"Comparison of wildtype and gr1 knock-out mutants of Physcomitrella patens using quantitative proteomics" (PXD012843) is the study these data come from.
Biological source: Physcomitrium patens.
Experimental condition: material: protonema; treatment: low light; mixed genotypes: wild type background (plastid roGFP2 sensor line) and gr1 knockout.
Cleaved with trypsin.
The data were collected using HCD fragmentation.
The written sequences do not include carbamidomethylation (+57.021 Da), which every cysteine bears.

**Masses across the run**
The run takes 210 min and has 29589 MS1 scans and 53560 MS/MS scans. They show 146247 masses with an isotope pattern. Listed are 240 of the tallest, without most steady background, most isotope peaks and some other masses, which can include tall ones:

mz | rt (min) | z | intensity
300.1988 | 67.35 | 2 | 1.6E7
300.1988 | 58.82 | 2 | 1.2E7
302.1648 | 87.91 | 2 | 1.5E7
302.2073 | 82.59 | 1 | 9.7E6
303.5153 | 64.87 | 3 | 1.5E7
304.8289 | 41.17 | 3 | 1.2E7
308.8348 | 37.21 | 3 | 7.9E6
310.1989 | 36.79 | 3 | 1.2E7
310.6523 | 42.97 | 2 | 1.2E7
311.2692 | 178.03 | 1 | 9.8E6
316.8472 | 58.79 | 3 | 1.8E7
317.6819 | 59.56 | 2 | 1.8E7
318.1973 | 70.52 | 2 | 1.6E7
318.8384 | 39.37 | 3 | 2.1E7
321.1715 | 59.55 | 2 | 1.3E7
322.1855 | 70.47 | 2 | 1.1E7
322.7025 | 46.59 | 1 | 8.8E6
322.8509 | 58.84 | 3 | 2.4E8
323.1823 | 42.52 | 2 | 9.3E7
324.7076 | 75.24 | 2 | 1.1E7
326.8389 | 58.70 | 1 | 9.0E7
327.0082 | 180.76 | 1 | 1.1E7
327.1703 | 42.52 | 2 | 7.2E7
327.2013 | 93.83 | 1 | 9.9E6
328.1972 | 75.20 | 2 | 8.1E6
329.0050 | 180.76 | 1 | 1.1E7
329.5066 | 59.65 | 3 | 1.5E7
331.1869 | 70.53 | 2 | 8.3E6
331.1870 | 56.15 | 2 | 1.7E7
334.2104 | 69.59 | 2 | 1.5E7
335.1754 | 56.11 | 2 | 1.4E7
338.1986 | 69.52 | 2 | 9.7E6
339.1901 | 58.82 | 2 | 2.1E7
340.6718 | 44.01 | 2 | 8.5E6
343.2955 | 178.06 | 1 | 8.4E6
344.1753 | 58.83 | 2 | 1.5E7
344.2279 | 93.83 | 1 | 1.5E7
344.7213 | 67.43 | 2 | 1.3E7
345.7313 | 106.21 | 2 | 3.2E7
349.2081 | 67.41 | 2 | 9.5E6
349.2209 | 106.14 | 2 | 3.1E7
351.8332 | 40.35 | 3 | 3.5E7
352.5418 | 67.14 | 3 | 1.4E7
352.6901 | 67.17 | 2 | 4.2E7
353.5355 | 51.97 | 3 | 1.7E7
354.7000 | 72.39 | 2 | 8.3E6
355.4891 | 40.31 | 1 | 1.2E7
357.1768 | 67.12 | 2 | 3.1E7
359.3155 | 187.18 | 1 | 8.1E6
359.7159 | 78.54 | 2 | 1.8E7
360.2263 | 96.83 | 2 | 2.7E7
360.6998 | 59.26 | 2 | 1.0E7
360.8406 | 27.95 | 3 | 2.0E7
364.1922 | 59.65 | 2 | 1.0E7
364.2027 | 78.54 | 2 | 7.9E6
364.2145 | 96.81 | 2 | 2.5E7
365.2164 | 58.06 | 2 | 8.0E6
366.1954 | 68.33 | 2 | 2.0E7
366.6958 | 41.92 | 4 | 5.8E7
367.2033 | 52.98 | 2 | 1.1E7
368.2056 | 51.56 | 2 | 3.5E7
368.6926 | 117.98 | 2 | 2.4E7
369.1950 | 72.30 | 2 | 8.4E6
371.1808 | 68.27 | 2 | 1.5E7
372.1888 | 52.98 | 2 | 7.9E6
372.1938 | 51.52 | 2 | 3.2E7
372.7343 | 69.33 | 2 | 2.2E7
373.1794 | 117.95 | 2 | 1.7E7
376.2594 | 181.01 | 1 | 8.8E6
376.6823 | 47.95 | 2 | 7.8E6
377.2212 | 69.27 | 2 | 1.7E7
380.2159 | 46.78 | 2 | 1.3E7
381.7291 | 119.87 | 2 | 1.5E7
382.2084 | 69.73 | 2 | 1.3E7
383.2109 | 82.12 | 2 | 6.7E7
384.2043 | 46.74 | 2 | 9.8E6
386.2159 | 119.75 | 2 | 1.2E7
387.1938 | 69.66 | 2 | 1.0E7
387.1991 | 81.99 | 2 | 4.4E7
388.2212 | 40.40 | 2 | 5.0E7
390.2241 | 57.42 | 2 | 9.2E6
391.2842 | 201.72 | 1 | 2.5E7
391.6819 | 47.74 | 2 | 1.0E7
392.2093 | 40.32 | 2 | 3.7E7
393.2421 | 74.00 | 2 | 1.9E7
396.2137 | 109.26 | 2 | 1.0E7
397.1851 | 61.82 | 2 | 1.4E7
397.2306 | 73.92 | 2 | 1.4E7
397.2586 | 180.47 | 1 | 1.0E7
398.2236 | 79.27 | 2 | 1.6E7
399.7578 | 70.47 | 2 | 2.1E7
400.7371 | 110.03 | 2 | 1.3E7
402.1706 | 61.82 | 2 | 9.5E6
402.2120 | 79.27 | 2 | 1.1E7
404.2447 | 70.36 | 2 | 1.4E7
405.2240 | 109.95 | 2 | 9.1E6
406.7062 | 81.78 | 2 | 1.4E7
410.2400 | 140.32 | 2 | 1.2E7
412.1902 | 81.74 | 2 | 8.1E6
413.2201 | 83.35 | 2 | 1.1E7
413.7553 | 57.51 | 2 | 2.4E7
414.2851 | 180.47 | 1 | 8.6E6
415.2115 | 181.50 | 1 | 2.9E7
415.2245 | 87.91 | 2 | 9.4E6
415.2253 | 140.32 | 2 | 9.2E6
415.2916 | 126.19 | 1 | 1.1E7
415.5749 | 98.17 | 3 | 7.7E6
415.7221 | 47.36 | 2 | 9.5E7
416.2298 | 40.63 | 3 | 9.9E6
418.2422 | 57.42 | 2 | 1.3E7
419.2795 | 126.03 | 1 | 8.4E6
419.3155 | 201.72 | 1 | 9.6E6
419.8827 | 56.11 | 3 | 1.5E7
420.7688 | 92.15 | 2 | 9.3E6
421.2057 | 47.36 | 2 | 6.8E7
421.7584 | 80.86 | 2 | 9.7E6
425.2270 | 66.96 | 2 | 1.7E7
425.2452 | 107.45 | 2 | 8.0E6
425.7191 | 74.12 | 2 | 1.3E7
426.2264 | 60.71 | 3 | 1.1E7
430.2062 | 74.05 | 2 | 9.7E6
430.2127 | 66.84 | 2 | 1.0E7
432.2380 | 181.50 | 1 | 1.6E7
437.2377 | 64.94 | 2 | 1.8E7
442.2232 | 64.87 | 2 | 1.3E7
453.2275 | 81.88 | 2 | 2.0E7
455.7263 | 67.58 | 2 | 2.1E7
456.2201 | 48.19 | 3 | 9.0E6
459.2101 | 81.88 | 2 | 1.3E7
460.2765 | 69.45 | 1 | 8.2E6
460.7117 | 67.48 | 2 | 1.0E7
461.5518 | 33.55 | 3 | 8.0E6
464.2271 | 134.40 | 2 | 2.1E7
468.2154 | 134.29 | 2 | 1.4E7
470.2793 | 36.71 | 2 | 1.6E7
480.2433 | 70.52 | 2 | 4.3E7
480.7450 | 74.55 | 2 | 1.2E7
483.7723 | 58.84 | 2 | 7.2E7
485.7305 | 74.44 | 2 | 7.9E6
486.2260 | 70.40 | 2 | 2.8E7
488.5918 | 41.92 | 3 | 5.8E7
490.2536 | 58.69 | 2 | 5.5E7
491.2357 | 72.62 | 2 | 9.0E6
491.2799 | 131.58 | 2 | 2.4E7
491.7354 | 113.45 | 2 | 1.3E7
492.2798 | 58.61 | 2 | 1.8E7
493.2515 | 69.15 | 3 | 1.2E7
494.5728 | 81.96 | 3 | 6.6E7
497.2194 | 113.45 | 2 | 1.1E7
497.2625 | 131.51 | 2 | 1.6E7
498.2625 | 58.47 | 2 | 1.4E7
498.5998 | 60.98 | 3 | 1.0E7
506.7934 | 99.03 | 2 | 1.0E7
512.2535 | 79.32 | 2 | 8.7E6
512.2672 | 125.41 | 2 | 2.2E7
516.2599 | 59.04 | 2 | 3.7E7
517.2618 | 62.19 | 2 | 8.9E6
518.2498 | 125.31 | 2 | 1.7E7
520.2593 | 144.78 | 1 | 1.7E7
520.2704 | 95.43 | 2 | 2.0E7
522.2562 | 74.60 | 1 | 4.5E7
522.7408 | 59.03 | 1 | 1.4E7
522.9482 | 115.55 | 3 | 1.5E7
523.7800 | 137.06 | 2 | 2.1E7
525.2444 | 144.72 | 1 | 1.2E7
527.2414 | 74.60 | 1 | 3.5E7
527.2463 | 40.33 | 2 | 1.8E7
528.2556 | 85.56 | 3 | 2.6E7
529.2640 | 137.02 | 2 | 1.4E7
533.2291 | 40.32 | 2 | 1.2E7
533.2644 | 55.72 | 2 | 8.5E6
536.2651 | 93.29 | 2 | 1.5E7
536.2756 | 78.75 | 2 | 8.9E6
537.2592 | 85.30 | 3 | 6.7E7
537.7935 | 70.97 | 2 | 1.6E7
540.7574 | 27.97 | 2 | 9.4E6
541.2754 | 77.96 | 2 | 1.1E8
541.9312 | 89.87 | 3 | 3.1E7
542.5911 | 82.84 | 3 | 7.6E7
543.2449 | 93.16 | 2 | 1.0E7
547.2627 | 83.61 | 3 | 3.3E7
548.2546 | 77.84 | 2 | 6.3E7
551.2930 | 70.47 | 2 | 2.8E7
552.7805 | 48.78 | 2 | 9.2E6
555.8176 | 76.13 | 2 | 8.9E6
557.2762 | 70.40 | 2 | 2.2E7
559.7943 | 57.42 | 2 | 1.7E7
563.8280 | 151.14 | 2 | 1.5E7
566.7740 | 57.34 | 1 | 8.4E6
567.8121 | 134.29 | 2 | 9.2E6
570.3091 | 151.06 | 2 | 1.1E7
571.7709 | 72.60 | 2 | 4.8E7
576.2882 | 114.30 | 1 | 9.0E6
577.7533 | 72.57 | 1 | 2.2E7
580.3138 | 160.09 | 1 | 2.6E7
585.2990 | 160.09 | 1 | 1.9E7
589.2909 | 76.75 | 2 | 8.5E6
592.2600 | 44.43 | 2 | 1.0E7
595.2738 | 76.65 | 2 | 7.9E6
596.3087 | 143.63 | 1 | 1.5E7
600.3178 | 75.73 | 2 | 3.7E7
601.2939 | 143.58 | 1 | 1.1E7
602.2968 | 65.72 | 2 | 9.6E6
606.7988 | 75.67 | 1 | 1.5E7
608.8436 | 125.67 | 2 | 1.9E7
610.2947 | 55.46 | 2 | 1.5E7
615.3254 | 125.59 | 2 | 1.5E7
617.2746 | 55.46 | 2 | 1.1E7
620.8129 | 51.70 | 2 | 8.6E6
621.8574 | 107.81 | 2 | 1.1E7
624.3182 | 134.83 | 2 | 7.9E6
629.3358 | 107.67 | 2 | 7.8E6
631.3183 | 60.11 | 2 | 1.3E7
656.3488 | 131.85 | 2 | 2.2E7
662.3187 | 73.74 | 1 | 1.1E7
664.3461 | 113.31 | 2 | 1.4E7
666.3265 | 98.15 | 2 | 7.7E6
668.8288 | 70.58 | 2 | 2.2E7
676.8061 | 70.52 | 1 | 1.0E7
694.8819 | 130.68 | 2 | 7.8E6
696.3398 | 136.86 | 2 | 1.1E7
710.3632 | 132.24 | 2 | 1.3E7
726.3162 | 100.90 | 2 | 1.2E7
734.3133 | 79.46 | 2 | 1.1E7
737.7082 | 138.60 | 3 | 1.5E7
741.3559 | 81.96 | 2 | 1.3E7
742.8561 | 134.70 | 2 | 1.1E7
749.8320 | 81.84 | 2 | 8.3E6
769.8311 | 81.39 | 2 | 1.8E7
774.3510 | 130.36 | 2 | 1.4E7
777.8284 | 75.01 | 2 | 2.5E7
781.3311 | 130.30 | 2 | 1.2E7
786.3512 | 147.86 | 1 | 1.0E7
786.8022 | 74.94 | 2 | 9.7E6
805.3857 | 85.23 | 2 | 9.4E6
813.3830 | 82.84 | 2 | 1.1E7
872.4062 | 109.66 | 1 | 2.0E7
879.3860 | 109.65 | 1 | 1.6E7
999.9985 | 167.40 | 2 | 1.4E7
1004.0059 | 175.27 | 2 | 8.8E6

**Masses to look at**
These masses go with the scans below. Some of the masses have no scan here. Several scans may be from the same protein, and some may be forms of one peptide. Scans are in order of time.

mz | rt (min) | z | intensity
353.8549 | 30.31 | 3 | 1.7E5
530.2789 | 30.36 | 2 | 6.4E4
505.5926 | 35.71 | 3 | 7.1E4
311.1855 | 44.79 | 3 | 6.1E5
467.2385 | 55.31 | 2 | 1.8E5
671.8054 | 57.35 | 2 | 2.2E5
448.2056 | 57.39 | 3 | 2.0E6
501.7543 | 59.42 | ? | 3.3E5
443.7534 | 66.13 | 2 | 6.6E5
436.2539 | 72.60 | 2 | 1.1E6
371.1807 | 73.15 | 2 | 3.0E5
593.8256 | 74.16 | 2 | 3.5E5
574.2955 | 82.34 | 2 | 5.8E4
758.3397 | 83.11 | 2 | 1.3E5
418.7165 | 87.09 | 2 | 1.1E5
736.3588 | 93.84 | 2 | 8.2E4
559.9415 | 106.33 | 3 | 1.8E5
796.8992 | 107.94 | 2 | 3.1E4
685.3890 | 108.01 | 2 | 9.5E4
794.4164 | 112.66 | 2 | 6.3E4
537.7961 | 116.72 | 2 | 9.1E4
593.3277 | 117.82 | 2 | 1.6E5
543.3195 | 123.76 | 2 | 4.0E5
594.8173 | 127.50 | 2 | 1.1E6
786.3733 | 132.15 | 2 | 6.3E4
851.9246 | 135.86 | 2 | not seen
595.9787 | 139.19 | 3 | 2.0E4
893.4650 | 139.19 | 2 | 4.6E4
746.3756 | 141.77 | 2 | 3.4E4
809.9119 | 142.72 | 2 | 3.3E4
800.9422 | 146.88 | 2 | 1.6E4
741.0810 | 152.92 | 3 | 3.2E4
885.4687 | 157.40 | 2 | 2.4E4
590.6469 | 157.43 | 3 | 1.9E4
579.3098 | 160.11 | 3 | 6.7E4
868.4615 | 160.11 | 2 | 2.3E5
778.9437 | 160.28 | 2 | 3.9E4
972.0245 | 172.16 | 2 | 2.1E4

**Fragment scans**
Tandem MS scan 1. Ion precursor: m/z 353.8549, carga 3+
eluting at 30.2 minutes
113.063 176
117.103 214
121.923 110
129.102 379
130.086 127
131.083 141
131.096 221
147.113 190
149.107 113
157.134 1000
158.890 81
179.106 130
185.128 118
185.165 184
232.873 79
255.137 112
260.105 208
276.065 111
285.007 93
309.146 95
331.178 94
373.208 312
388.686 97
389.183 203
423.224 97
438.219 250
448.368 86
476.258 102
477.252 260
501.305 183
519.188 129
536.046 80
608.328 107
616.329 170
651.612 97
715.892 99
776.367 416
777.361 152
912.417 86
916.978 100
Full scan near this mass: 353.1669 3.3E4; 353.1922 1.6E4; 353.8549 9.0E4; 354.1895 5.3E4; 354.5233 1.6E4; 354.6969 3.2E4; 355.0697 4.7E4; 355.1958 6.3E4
Interpretation: AIVCDKPEK, confident, 99%
Protein: RuBisCO large subunit-binding protein subunit alpha, chloroplastic (LOC112277020, A0A2K1IGG6)
Fragment assignments:
129.102: y(1)-H2O
130.086: y(1)-NH3
147.113: y(1)
157.134: a(2)
185.128: b(2)
260.105: int VC
276.065: int CD
373.208: y(3)
388.686: y(6)++
438.219: y(7)++
501.305: y(4)
616.329: y(5)
776.367: y(6)

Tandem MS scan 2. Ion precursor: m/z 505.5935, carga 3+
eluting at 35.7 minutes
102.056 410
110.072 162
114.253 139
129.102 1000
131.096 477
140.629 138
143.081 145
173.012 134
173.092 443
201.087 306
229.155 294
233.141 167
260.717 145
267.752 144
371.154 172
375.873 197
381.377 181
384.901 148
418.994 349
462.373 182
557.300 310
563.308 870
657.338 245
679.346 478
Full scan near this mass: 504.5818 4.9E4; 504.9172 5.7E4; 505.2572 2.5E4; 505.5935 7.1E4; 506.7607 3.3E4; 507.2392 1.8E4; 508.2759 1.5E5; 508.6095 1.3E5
Interpretation: AESTPAGNTKPPTSR as its M+1 isotope, tentative, 60%
Protein: Enhancer of mRNA-decapping protein 4 WD40 repeat region domain-containing protein (LOC112292821, A0A7I4AYQ0), if the peptide is right
Fragment assignments:
102.056: imm(E)
173.092: a(2)
201.087: b(2)
371.154: b(4)-H2O
557.300: y(5)
563.308: y(11)++
657.338: y(13)++

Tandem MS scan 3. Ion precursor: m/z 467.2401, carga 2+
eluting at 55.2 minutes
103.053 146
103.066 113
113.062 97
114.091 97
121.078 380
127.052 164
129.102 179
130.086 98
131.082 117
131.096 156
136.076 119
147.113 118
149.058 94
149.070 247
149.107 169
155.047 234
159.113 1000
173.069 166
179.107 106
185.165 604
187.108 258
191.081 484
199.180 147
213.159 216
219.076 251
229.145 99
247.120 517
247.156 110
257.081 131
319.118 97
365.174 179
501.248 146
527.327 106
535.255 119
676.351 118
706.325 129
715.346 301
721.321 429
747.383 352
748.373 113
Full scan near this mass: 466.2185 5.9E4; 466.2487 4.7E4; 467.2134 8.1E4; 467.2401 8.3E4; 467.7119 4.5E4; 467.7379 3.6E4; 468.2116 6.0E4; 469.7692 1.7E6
Interpretation: VLADEGMAK, fairly confident, 85%
Protein: Elongation factor Tu (LOC112272962, A0A2K1IVK9)
Fragment assignments:
129.102: y(1)-H2O
130.086: y(1)-NH3
147.113: y(1)
185.165: a(2)
213.159: b(2)
535.255: y(5)
721.321: y(7)

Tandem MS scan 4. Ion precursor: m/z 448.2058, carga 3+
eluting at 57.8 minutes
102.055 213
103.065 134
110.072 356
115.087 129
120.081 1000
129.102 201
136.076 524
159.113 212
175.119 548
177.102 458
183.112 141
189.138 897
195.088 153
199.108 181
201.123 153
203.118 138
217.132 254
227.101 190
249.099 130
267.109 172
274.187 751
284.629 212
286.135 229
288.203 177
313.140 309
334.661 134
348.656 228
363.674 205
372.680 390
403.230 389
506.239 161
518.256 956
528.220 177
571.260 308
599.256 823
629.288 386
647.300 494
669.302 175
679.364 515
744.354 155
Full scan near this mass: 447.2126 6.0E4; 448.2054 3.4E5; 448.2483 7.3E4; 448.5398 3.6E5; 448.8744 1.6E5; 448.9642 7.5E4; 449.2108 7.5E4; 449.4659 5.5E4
Interpretation: GFEHGAPEDEVR, confident, 99%
Protein: Superoxide dismutase [Cu-Zn] (PHYPA_025282, A0A2K1IVN7)
Fragment assignments:
102.055: imm(E)
110.072: imm(H)
120.081: imm(F)
175.119: y(1)
177.102: a(2)
195.088: int HG
199.108: int PE-CO
227.101: int PE
249.099: int EH-H2O
267.109: int EH
274.187: y(2)
348.656: b(7)++
363.674: y(6)-H2O++
372.680: y(6)++
403.230: y(3)
518.256: y(4)
528.220: b(5)
571.260: a(6)
599.256: b(6)
629.288: y(5)-H2O
647.300: y(5)
744.354: y(6)

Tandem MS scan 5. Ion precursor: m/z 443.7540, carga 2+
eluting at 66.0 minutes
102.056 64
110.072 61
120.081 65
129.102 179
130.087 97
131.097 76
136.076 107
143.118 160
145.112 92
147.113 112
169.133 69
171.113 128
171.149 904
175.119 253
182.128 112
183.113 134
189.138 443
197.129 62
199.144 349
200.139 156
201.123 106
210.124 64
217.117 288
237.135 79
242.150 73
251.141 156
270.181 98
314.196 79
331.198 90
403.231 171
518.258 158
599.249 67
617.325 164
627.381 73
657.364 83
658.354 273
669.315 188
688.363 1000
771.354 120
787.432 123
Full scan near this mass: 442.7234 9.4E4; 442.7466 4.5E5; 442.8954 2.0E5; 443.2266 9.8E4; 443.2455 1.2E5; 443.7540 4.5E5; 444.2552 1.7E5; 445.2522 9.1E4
Interpretation: VVAVDVER, confident, 99%
Protein: FAD-binding PCMH-type domain-containing protein (LOC112283902, A0A2K1KH35)
Fragment assignments:
102.056: imm(E)
143.118: int VA-CO
171.113: int VA
171.149: a(2)
175.119: y(1)
199.144: b(2)
270.181: b(3)
403.231: y(3)
518.258: y(4)
617.325: y(5)
688.363: y(6)
787.432: y(7)

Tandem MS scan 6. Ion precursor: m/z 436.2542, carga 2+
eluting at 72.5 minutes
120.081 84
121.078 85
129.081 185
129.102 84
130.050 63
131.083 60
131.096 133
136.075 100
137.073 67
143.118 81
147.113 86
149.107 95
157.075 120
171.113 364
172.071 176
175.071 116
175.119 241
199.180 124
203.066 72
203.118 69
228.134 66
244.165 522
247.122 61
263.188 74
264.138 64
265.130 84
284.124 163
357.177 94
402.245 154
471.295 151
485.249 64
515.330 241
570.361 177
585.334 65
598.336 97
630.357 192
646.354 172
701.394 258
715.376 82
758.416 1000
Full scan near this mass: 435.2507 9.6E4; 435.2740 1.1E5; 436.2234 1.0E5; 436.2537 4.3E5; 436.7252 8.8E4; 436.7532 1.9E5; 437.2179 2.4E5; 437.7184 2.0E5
Interpretation: IGADIVQR, confident, 99%
Protein: RuBisCO large subunit-binding protein subunit alpha, chloroplastic (LOC112277020, A0A2K1IGG6)
Fragment assignments:
143.118: a(2)
171.113: b(2)
175.119: y(1)
228.134: int VQ
357.177: b(4)
402.245: y(3)
515.330: y(4)
630.357: y(5)
701.394: y(6)
758.416: y(7)

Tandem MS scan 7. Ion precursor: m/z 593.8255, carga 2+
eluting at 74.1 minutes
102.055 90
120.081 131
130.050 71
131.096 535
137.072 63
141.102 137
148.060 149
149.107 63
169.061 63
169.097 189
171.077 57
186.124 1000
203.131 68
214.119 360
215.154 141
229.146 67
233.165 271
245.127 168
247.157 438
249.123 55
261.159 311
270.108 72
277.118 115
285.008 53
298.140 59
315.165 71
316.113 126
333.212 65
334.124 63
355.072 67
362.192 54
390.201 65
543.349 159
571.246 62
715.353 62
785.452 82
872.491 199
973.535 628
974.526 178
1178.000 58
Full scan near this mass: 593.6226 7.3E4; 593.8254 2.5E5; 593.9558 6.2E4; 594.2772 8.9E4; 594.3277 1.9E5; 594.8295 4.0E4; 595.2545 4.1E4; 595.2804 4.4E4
Interpretation: NVTSGANPISVK, fairly confident, 85%
Protein: RuBisCO large subunit-binding protein subunit alpha, chloroplastic (LOC112277020, A0A2K1IGG6)
Fragment assignments:
186.124: a(2)
214.119: b(2)
298.140: b(3)-NH3
315.165: b(3)
333.212: y(3)
543.349: y(5)
785.452: y(8)
872.491: y(9)
973.535: y(10)

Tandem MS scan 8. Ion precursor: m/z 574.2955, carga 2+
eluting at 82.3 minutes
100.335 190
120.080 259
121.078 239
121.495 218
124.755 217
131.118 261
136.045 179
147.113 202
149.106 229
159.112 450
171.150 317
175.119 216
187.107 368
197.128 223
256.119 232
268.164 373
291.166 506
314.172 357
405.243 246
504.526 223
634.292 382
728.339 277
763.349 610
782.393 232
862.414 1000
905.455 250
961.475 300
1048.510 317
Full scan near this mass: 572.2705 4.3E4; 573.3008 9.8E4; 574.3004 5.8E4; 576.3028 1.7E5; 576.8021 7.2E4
Interpretation: VSVVEDDISGK, confident, 99%
Protein: Enhancer of mRNA-decapping protein 4 WD40 repeat region domain-containing protein (LOC112292821, A0A7I4AYQ0)
Fragment assignments:
147.113: y(1)
159.112: a(2)
187.107: b(2)
268.164: b(3)-H2O
291.166: y(3)
634.292: y(6)
763.349: y(7)
862.414: y(8)
961.475: y(9)
1048.510: y(10)

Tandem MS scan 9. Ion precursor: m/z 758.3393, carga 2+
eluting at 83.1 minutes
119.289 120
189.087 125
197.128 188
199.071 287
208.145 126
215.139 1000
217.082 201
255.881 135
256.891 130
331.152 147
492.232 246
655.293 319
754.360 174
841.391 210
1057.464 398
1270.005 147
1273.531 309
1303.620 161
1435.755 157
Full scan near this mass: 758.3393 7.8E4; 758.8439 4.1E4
Interpretation: ELSETDSVYDTEK, confident, 99%
Protein: a variant or close relative of RuBisCO large subunit-binding protein subunit alpha, chloroplastic (LOC112277020, A0A2K1IGG6)
Fragment assignments:
189.087: int SE-CO
199.071: int SE-H2O
215.139: a(2)
217.082: int SE
492.232: y(4)
655.293: y(5)
754.360: y(6)
841.391: y(7)
1057.464: y(9)
1273.531: y(11)

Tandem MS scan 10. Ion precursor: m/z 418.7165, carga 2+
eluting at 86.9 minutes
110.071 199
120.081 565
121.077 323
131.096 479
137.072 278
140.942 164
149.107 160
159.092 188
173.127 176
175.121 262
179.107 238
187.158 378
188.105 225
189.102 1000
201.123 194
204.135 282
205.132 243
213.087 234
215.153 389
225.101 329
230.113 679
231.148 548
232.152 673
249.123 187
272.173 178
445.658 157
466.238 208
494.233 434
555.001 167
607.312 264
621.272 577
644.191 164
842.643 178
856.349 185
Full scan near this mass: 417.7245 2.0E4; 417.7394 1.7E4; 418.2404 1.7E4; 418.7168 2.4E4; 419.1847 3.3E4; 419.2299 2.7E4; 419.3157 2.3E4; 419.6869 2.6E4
Interpretation: unknown

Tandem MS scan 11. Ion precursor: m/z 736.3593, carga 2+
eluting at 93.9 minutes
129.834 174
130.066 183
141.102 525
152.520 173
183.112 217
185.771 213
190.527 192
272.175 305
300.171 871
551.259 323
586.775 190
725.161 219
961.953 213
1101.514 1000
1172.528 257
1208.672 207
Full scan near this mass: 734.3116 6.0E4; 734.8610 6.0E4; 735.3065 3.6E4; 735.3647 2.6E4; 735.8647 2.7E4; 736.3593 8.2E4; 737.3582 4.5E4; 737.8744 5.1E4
Interpretation: LWAPSSGPEESPSK, tentative, 60%
Protein: Enhancer of mRNA-decapping protein 4 WD40 repeat region domain-containing protein (LOC112292821, A0A7I4AYQ0), if the peptide is right
Fragment assignments:
272.175: a(2)
300.171: b(2)
551.259: y(11)++
586.775: y(12)++
1101.514: y(11)
1172.528: y(12)

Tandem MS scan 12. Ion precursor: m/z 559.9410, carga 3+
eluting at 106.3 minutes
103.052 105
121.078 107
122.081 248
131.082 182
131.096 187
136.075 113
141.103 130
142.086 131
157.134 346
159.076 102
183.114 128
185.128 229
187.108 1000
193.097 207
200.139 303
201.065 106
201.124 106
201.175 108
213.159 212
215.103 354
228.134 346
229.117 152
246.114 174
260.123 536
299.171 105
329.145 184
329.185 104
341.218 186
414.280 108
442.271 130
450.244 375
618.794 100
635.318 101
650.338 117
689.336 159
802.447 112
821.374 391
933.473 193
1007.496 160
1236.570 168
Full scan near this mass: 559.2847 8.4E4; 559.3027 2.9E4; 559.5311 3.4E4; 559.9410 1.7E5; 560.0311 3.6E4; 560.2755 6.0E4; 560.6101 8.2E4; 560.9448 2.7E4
Interpretation: DVNLASASVSEAYSHK, fairly confident, 90%
Protein: FAD-binding PCMH-type domain-containing protein (LOC112283902, A0A2K1KH35)
Fragment assignments:
136.075: imm(Y)
187.108: a(2)
215.103: b(2)
299.171: int NLA
329.145: b(3)
618.794: y(12)++
821.374: y(7)
1007.496: y(9)
1236.570: y(12)

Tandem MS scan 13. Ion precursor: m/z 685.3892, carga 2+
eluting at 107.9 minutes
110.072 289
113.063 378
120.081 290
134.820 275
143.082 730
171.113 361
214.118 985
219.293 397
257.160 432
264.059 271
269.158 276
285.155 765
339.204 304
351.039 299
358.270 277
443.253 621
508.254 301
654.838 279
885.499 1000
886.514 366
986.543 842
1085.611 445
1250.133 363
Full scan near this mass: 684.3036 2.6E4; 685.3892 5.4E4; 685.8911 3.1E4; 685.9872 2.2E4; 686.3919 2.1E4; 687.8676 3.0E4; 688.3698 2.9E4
Interpretation: AAAAVTPEGGLTIAK, fairly confident, 90%
Protein: Uncharacterized protein (LOC112274364, A0A2K1IS33)
Fragment assignments:
143.082: b(2)
171.113: int AV
214.118: b(3)
257.160: a(4)
285.155: b(4)
443.253: y(9)++
885.499: y(9)
986.543: y(10)
1085.611: y(11)

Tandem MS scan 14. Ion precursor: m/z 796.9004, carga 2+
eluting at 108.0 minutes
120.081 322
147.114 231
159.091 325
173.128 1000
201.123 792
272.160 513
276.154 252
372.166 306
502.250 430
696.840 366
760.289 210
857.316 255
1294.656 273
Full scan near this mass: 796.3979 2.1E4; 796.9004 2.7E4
Interpretation: SIAFDEIDKAPEEK as its M+1 isotope, fairly confident, 90%
Protein: Elongation factor Tu (LOC112272962, A0A2K1IVK9)
Fragment assignments:
120.081: imm(F)
147.114: y(1)
173.128: a(2)
201.123: b(2)
272.160: b(3)
276.154: y(2)
502.250: y(4)

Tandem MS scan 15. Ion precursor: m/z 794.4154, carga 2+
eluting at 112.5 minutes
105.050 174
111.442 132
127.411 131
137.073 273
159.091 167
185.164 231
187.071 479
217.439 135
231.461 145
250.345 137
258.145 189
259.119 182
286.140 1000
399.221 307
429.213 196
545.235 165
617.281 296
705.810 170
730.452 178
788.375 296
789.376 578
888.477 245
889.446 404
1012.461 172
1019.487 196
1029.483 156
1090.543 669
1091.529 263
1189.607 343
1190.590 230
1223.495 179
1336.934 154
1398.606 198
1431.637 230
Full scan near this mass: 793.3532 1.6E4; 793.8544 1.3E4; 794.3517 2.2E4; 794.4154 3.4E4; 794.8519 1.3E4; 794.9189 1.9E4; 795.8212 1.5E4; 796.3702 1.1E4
Interpretation: GEVIVSDLQTENGVK, fairly confident, 90%
Protein: FAD-binding PCMH-type domain-containing protein (LOC112283902, A0A2K1KH35)
Fragment assignments:
187.071: b(2)
258.145: a(3)
286.140: b(3)
399.221: b(4)
888.477: y(8)
1090.543: y(10)
1189.607: y(11)

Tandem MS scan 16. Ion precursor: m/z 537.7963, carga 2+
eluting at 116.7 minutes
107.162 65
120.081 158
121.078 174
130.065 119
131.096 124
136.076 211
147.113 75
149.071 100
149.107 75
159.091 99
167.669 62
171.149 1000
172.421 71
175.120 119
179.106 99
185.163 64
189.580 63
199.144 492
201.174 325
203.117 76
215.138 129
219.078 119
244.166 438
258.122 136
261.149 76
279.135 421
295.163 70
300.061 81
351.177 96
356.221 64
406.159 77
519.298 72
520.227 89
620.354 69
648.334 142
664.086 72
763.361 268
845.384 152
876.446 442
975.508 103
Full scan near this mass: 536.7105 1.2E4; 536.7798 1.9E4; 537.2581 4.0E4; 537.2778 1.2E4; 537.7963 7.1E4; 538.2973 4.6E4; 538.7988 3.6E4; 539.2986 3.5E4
Interpretation: VVLDEFGAPK, confident, 99%
Protein: RuBisCO large subunit-binding protein subunit alpha, chloroplastic (LOC112277020, A0A2K1IGG6)
Fragment assignments:
120.081: imm(F)
147.113: y(1)
171.149: a(2)
199.144: b(2)
244.166: y(2)
519.298: y(5)
648.334: y(6)
763.361: y(7)
876.446: y(8)
975.508: y(9)

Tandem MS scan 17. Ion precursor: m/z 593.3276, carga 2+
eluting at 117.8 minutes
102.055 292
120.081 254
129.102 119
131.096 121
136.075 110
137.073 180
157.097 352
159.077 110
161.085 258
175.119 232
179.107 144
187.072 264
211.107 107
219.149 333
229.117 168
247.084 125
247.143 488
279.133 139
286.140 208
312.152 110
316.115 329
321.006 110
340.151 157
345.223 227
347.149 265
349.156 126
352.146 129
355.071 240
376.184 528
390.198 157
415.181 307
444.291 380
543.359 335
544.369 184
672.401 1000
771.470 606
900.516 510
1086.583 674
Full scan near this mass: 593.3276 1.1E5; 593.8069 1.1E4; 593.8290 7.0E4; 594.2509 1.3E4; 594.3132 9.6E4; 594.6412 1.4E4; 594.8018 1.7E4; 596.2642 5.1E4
Interpretation: VGEEVEVVGLR, confident, 99%
Protein: Elongation factor Tu (LOC112272962, A0A2K1IVK9)
Fragment assignments:
102.055: imm(E)
129.102: a(2)
157.097: b(2)
159.077: int GE-CO
175.119: y(1)
187.072: int GE
211.107: int EV-H2O
229.117: int EV
286.140: b(3)
316.115: int GEE
345.223: y(3)
415.181: b(4)
444.291: y(4)
543.359: y(5)
672.401: y(6)
771.470: y(7)
900.516: y(8)
1086.583: y(10)

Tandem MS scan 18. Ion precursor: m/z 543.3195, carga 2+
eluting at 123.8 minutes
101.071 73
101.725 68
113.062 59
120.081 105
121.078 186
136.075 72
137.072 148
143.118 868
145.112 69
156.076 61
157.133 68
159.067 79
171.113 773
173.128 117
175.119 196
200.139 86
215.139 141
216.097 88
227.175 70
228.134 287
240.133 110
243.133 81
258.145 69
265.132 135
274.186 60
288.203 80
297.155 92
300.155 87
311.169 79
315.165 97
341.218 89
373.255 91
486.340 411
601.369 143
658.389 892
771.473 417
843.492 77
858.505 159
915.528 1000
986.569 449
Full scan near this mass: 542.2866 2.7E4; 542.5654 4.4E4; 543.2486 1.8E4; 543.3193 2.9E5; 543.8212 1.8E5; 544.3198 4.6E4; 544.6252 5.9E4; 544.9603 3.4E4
Interpretation: VAGSLGDLVVR, confident, 99%
Protein: FAD-binding PCMH-type domain-containing protein (LOC112283902, A0A2K1KH35)
Fragment assignments:
143.118: a(2)
171.113: b(2)
175.119: y(1)
200.139: a(3)
216.097: int AGS
228.134: b(3)
240.133: int GSL-H2O
258.145: int GSL
274.186: y(2)
297.155: b(4)-H2O
315.165: b(4)
373.255: y(3)
486.340: y(4)
601.369: y(5)
658.389: y(6)
771.473: y(7)
858.505: y(8)
915.528: y(9)
986.569: y(10)

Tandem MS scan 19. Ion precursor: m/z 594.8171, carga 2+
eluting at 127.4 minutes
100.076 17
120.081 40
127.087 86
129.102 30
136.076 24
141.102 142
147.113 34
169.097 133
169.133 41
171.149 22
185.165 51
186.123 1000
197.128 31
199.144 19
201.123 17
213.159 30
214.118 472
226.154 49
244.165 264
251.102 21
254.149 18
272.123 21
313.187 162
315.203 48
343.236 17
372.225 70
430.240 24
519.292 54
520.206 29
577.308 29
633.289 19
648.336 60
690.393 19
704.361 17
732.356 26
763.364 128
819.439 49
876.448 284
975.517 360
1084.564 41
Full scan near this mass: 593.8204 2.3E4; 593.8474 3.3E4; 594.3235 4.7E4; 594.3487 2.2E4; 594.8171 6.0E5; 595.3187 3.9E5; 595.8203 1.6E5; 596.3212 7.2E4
Compared with scan 16, the neutral mass is about 114.04 Da heavier. Shared peaks include that scan's y(1), y(2), y(5), y(6), y(7), y(8) and y(9). Shifted by that mass: that scan's b(2) to 313.187 (b(3) here).
Interpretation: NVVLDEFGAPK, confident, 99%
Protein: RuBisCO large subunit-binding protein subunit alpha, chloroplastic (LOC112277020, A0A2K1IGG6)
Fragment assignments:
120.081: imm(F)
129.102: y(1)-H2O
141.102: int AP-CO
147.113: y(1)
169.097: int AP
171.149: int VV-CO
185.165: int VL-CO
186.123: a(2)
199.144: int VV
213.159: int VL
214.118: b(2)
226.154: y(2)-H2O
244.165: y(2)
313.187: b(3)
315.203: y(3)
372.225: y(4)
519.292: y(5)
648.336: y(6)
763.364: y(7)
876.448: y(8)
975.517: y(9)

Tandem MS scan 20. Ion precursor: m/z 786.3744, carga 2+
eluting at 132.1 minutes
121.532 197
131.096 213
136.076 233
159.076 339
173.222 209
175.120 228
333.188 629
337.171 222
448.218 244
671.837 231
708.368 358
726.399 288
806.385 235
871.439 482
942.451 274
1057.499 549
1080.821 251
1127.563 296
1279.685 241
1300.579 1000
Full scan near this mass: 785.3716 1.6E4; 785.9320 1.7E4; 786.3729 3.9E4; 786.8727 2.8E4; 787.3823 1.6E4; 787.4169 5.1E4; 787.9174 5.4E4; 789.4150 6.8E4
Interpretation: ASIGGEDAYFIDGTR, confident, 99%
Protein: Protein phosphatase (LOC112278040, A0A2K1ICB8)
Fragment assignments:
136.076: imm(Y)
159.076: b(2)
175.120: y(1)
333.188: y(3)
448.218: y(4)
708.368: y(6)
871.439: y(7)
942.451: y(8)
1057.499: y(9)
1300.579: y(12)

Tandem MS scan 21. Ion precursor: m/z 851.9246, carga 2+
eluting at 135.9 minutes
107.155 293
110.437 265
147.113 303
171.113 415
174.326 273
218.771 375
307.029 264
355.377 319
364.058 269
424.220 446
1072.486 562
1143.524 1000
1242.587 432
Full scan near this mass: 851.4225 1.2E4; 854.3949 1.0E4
Interpretation: AVSTTVAESFQGFTEK as its M+1 isotope, fairly confident, 90%
Protein: Enhancer of mRNA-decapping protein 4 WD40 repeat region domain-containing protein (LOC112292821, A0A7I4AYQ0)
Fragment assignments:
147.113: y(1)
171.113: b(2)
1072.486: y(9)
1143.524: y(10)
1242.587: y(11)

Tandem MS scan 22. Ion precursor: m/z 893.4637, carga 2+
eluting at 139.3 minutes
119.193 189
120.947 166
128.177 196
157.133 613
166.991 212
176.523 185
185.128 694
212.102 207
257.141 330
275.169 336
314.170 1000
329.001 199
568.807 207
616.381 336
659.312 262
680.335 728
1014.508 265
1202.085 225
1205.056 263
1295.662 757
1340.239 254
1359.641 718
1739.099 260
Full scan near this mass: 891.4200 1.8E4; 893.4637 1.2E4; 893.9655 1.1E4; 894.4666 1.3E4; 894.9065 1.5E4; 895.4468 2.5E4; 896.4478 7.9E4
Interpretation: AIELPNAM[Oxidation]ENAGASLIR, fairly confident, 90%
Protein: a variant or close relative of RuBisCO large subunit-binding protein subunit alpha, chloroplastic (LOC112277020, A0A2K1IGG6)
Fragment assignments:
157.133: a(2)
185.128: b(2)
212.102: int PN
314.170: b(3)
616.381: y(6)
680.335: y(13)++
1295.662: y(13)-CH4SO

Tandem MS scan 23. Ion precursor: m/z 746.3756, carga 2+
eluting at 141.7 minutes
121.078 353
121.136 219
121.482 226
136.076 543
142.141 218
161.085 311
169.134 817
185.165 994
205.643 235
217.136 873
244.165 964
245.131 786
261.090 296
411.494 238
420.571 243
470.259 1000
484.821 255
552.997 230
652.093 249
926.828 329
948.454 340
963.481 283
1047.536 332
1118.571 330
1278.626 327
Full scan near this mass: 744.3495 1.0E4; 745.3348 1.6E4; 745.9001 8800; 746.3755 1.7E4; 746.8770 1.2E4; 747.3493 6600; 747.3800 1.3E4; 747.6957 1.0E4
Interpretation: LMEAVDSYIPEPK, confident, 99%
Protein: Elongation factor Tu (LOC112272962, A0A2K1IVK9)
Fragment assignments:
136.076: imm(Y)
217.136: a(2)
244.165: y(2)
245.131: b(2)
261.090: int ME
470.259: y(4)
948.454: y(8)
1047.536: y(9)
1118.571: y(10)

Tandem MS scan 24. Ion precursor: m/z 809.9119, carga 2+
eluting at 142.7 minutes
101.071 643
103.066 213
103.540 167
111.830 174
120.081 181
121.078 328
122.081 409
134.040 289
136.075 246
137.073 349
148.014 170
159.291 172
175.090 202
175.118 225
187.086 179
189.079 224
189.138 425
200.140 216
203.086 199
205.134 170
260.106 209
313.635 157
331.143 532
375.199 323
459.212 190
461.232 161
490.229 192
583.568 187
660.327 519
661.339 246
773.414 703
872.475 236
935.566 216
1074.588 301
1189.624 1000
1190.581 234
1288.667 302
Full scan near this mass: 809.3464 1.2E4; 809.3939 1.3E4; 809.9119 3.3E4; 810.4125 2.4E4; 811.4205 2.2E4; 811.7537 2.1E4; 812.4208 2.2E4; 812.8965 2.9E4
Interpretation: AMQVDTTVLGLDAER, confident, 99%
Protein: Glucose-1-phosphate adenylyltransferase (LOC112285008, A9RD31)
Fragment assignments:
101.071: imm(Q)
175.090: a(2)
175.118: y(1)
203.086: b(2)
260.106: int MQ
331.143: b(3)
375.199: y(3)
490.229: y(4)
660.327: y(6)
773.414: y(7)
872.475: y(8)
1074.588: y(10)
1189.624: y(11)
1288.667: y(12)

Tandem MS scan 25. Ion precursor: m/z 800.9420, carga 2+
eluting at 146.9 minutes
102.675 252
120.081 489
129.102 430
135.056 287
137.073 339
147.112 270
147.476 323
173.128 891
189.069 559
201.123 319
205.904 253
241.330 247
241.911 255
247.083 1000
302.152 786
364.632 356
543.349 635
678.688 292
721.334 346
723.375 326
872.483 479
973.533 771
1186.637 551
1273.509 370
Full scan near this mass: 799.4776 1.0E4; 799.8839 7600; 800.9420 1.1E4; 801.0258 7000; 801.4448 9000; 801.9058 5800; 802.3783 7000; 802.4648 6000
Relative to scan 7, this peptide measures about 414.23 Da heavier. The peaks in common include that scan's y(5), y(9) and y(10).
Interpretation: MGLLNVTSGANPISVK, fairly confident, 90%
Protein: RuBisCO large subunit-binding protein subunit alpha, chloroplastic (LOC112277020, A0A2K1IGG6)
Fragment assignments:
129.102: y(1)-H2O
147.112: y(1)
189.069: b(2)
302.152: b(3)
543.349: y(5)
872.483: y(9)
973.533: y(10)
1186.637: y(12)

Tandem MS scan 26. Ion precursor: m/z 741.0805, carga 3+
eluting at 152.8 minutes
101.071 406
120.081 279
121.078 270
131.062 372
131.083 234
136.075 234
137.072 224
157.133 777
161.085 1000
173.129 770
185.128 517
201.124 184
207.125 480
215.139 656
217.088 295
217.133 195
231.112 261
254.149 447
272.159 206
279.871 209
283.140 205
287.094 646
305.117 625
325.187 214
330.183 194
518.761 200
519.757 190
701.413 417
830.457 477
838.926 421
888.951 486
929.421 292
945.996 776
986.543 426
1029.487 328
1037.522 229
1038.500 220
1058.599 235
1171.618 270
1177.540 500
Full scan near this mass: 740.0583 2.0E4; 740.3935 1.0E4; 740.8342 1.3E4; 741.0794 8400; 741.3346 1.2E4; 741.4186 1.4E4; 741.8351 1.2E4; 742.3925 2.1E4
Interpretation: ALSAPANLIAQNAGVEGAVVVEK, fairly confident, 90%
Protein: a variant or close relative of RuBisCO large subunit-binding protein subunit alpha, chloroplastic (LOC112277020, A0A2K1IGG6)
Fragment assignments:
101.071: imm(Q)
157.133: a(2)
185.128: b(2)
254.149: b(3)-H2O
272.159: b(3)
283.140: int PAN
325.187: b(4)-H2O
701.413: y(7)
830.457: y(8)
986.543: y(10)
1171.618: y(12)

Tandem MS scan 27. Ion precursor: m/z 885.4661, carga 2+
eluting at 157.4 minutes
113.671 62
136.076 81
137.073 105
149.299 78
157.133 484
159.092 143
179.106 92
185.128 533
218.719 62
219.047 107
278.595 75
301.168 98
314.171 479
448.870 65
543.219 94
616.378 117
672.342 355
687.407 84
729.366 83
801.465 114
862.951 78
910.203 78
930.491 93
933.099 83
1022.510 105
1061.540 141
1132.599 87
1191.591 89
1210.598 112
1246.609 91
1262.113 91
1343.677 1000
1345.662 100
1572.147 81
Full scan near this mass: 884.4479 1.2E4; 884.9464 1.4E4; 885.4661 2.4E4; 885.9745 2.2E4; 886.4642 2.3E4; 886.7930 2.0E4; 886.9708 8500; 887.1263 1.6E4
Compared with scan 22, this peptide measures about 16.00 Da lighter. Recurring here: that scan's b(2), b(3) and y(6). Shifted by that mass, divided by the ion's charge: that scan's y(13)++ to 672.342.
Interpretation: AIELPNAMENAGASLIR, confident, 99%
Protein: a variant or close relative of RuBisCO large subunit-binding protein subunit alpha, chloroplastic (LOC112277020, A0A2K1IGG6)
Fragment assignments:
157.133: a(2)
185.128: b(2)
314.171: b(3)
543.219: int PNAME
616.378: y(6)
672.342: y(13)++
687.407: y(7)
801.465: y(8)
930.491: y(9)
1061.540: y(10)
1132.599: y(11)
1246.609: y(12)
1343.677: y(13)

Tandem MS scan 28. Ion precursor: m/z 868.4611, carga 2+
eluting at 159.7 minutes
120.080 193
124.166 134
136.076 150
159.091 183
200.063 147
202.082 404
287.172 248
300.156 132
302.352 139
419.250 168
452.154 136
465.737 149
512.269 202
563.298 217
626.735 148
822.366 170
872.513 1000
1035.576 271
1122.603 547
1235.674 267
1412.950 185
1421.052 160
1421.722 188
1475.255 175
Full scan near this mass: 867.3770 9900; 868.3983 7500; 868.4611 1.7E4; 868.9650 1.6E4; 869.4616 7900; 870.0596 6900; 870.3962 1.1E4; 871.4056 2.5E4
Interpretation: SGGLGELSYPIVSDITK, fairly confident, 90%
Protein: thioredoxin-dependent peroxiredoxin (PHYPA_000930, A0A2K1L8Z5)
Fragment assignments:
136.076: imm(Y)
202.082: b(3)
300.156: int LGE
512.269: int PIVSD
563.298: y(5)
872.513: y(8)
1035.576: y(9)
1122.603: y(10)
1235.674: y(11)

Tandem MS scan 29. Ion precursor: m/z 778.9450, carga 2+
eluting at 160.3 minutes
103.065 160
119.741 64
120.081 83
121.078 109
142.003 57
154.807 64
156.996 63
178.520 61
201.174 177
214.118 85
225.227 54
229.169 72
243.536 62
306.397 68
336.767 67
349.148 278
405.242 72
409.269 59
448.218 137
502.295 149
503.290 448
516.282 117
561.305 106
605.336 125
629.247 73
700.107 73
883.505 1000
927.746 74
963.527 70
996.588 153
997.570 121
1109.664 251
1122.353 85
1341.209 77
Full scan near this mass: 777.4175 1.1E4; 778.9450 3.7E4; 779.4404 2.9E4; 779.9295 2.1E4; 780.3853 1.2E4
Interpretation: SFNVLIPEQGIALR, fairly confident, 90%
Protein: a variant or close relative of thioredoxin-dependent peroxiredoxin (PHYPA_000930, A0A2K1L8Z5)
Fragment assignments:
120.081: imm(F)
214.118: int NV
349.148: b(3)
448.218: b(4)
561.305: b(5)
883.505: y(8)
996.588: y(9)
1109.664: y(10)

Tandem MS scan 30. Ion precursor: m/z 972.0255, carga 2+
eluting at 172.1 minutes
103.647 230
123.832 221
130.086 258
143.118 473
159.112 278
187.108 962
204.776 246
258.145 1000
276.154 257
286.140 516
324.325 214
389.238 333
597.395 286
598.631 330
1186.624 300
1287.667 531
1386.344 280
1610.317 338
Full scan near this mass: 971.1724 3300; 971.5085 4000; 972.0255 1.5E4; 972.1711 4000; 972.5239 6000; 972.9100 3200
Interpretation: SVALDGLTEQQIDALLEK, fairly confident, 90%
Protein: Ribosomal protein/NADH dehydrogenase domain-containing protein (LOC112272942, A0A2K1IUJ9)
Fragment assignments:
130.086: y(1)-NH3
159.112: a(2)
187.108: b(2)
258.145: b(3)
276.154: y(2)
286.140: int LDG
389.238: y(3)
1186.624: y(10)
1287.667: y(11)

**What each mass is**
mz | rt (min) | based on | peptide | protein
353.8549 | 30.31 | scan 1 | AIVCDKPEK | RuBisCO large subunit-binding protein subunit alpha, chloroplastic (A0A2K1IGG6)
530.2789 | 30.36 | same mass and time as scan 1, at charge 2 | AIVCDKPEK | RuBisCO large subunit-binding protein subunit alpha, chloroplastic (A0A2K1IGG6)
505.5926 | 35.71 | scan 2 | AESTPAGNTKPPTSR as its M+1 isotope (uncertain) | Enhancer of mRNA-decapping protein 4 WD40 repeat region domain-containing protein (A0A7I4AYQ0), if the peptide is right
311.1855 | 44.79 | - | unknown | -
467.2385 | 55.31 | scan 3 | VLADEGMAK | Elongation factor Tu (A0A2K1IVK9)
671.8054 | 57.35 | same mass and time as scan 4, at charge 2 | GFEHGAPEDEVR | Superoxide dismutase [Cu-Zn] (A0A2K1IVN7)
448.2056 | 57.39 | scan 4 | GFEHGAPEDEVR | Superoxide dismutase [Cu-Zn] (A0A2K1IVN7)
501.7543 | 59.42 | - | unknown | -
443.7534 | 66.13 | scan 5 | VVAVDVER | FAD-binding PCMH-type domain-containing protein (A0A2K1KH35)
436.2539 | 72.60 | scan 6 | IGADIVQR | RuBisCO large subunit-binding protein subunit alpha, chloroplastic (A0A2K1IGG6)
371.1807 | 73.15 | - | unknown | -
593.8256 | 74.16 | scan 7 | NVTSGANPISVK | RuBisCO large subunit-binding protein subunit alpha, chloroplastic (A0A2K1IGG6)
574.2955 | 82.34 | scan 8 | VSVVEDDISGK | Enhancer of mRNA-decapping protein 4 WD40 repeat region domain-containing protein (A0A7I4AYQ0)
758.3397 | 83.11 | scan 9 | ELSETDSVYDTEK | a variant or close relative of RuBisCO large subunit-binding protein subunit alpha, chloroplastic (A0A2K1IGG6)
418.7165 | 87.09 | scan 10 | unknown | -
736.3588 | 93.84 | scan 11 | LWAPSSGPEESPSK (uncertain) | Enhancer of mRNA-decapping protein 4 WD40 repeat region domain-containing protein (A0A7I4AYQ0), if the peptide is right
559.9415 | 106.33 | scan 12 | DVNLASASVSEAYSHK | FAD-binding PCMH-type domain-containing protein (A0A2K1KH35)
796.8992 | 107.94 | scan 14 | SIAFDEIDKAPEEK as its M+1 isotope | Elongation factor Tu (A0A2K1IVK9)
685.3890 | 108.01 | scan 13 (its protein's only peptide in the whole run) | AAAAVTPEGGLTIAK | Uncharacterized protein (A0A2K1IS33) (rests on one peptide)
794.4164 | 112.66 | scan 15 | GEVIVSDLQTENGVK | FAD-binding PCMH-type domain-containing protein (A0A2K1KH35)
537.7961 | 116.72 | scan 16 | VVLDEFGAPK | RuBisCO large subunit-binding protein subunit alpha, chloroplastic (A0A2K1IGG6)
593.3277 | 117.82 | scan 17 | VGEEVEVVGLR | Elongation factor Tu (A0A2K1IVK9)
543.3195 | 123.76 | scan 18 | VAGSLGDLVVR | FAD-binding PCMH-type domain-containing protein (A0A2K1KH35)
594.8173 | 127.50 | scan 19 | NVVLDEFGAPK | RuBisCO large subunit-binding protein subunit alpha, chloroplastic (A0A2K1IGG6)
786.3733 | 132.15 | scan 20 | ASIGGEDAYFIDGTR | Protein phosphatase (A0A2K1ICB8)
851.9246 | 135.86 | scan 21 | AVSTTVAESFQGFTEK as its M+1 isotope | Enhancer of mRNA-decapping protein 4 WD40 repeat region domain-containing protein (A0A7I4AYQ0)
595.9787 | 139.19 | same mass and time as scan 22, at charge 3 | AIELPNAM[Oxidation]ENAGASLIR | a variant or close relative of RuBisCO large subunit-binding protein subunit alpha, chloroplastic (A0A2K1IGG6)
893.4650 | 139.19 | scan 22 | AIELPNAM[Oxidation]ENAGASLIR | a variant or close relative of RuBisCO large subunit-binding protein subunit alpha, chloroplastic (A0A2K1IGG6)
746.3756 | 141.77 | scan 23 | LMEAVDSYIPEPK | Elongation factor Tu (A0A2K1IVK9)
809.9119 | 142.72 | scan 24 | AMQVDTTVLGLDAER | Glucose-1-phosphate adenylyltransferase (A9RD31)
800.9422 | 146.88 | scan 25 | MGLLNVTSGANPISVK | RuBisCO large subunit-binding protein subunit alpha, chloroplastic (A0A2K1IGG6)
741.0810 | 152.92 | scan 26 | ALSAPANLIAQNAGVEGAVVVEK | a variant or close relative of RuBisCO large subunit-binding protein subunit alpha, chloroplastic (A0A2K1IGG6)
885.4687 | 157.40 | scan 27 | AIELPNAMENAGASLIR | a variant or close relative of RuBisCO large subunit-binding protein subunit alpha, chloroplastic (A0A2K1IGG6)
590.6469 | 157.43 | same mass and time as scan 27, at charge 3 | AIELPNAMENAGASLIR | a variant or close relative of RuBisCO large subunit-binding protein subunit alpha, chloroplastic (A0A2K1IGG6)
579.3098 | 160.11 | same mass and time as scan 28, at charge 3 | SGGLGELSYPIVSDITK | thioredoxin-dependent peroxiredoxin (A0A2K1L8Z5)
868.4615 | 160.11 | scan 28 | SGGLGELSYPIVSDITK | thioredoxin-dependent peroxiredoxin (A0A2K1L8Z5)
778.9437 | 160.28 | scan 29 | SFNVLIPEQGIALR | a variant or close relative of thioredoxin-dependent peroxiredoxin (A0A2K1L8Z5)
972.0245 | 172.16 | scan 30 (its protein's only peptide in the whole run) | SVALDGLTEQQIDALLEK | Ribosomal protein/NADH dehydrogenase domain-containing protein (A0A2K1IUJ9) (rests on one peptide)

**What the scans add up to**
- Scans 1, 6, 7, 9, 16, 19, 22, 25, 26 and 27: 9 peptides of RuBisCO large subunit-binding protein subunit alpha, chloroplastic (LOC112277020, A0A2K1IGG6) or of its close relatives.
- Scans 3, 14, 17 and 23: 4 peptides of Elongation factor Tu (LOC112272962, A0A2K1IVK9). These scans cover residues 174-196, 333-345 and 380-390 of its 537 residues.
- Scans 5, 12, 15 and 18: 4 peptides of FAD-binding PCMH-type domain-containing protein (LOC112283902, A0A2K1KH35). These scans cover residues 34-49, 148-155, 208-218 and 226-240 of its 643 residues.
- Scans 8 and 21: 2 peptides of Enhancer of mRNA-decapping protein 4 WD40 repeat region domain-containing protein (LOC112292821, A0A7I4AYQ0). These scans cover residues 946-956 and 1232-1247 of its 1544 residues. Scans 2 and 11 may belong here too.
- Scans 28 and 29: 2 peptides of thioredoxin-dependent peroxiredoxin (PHYPA_000930, A0A2K1L8Z5) or of its close relatives.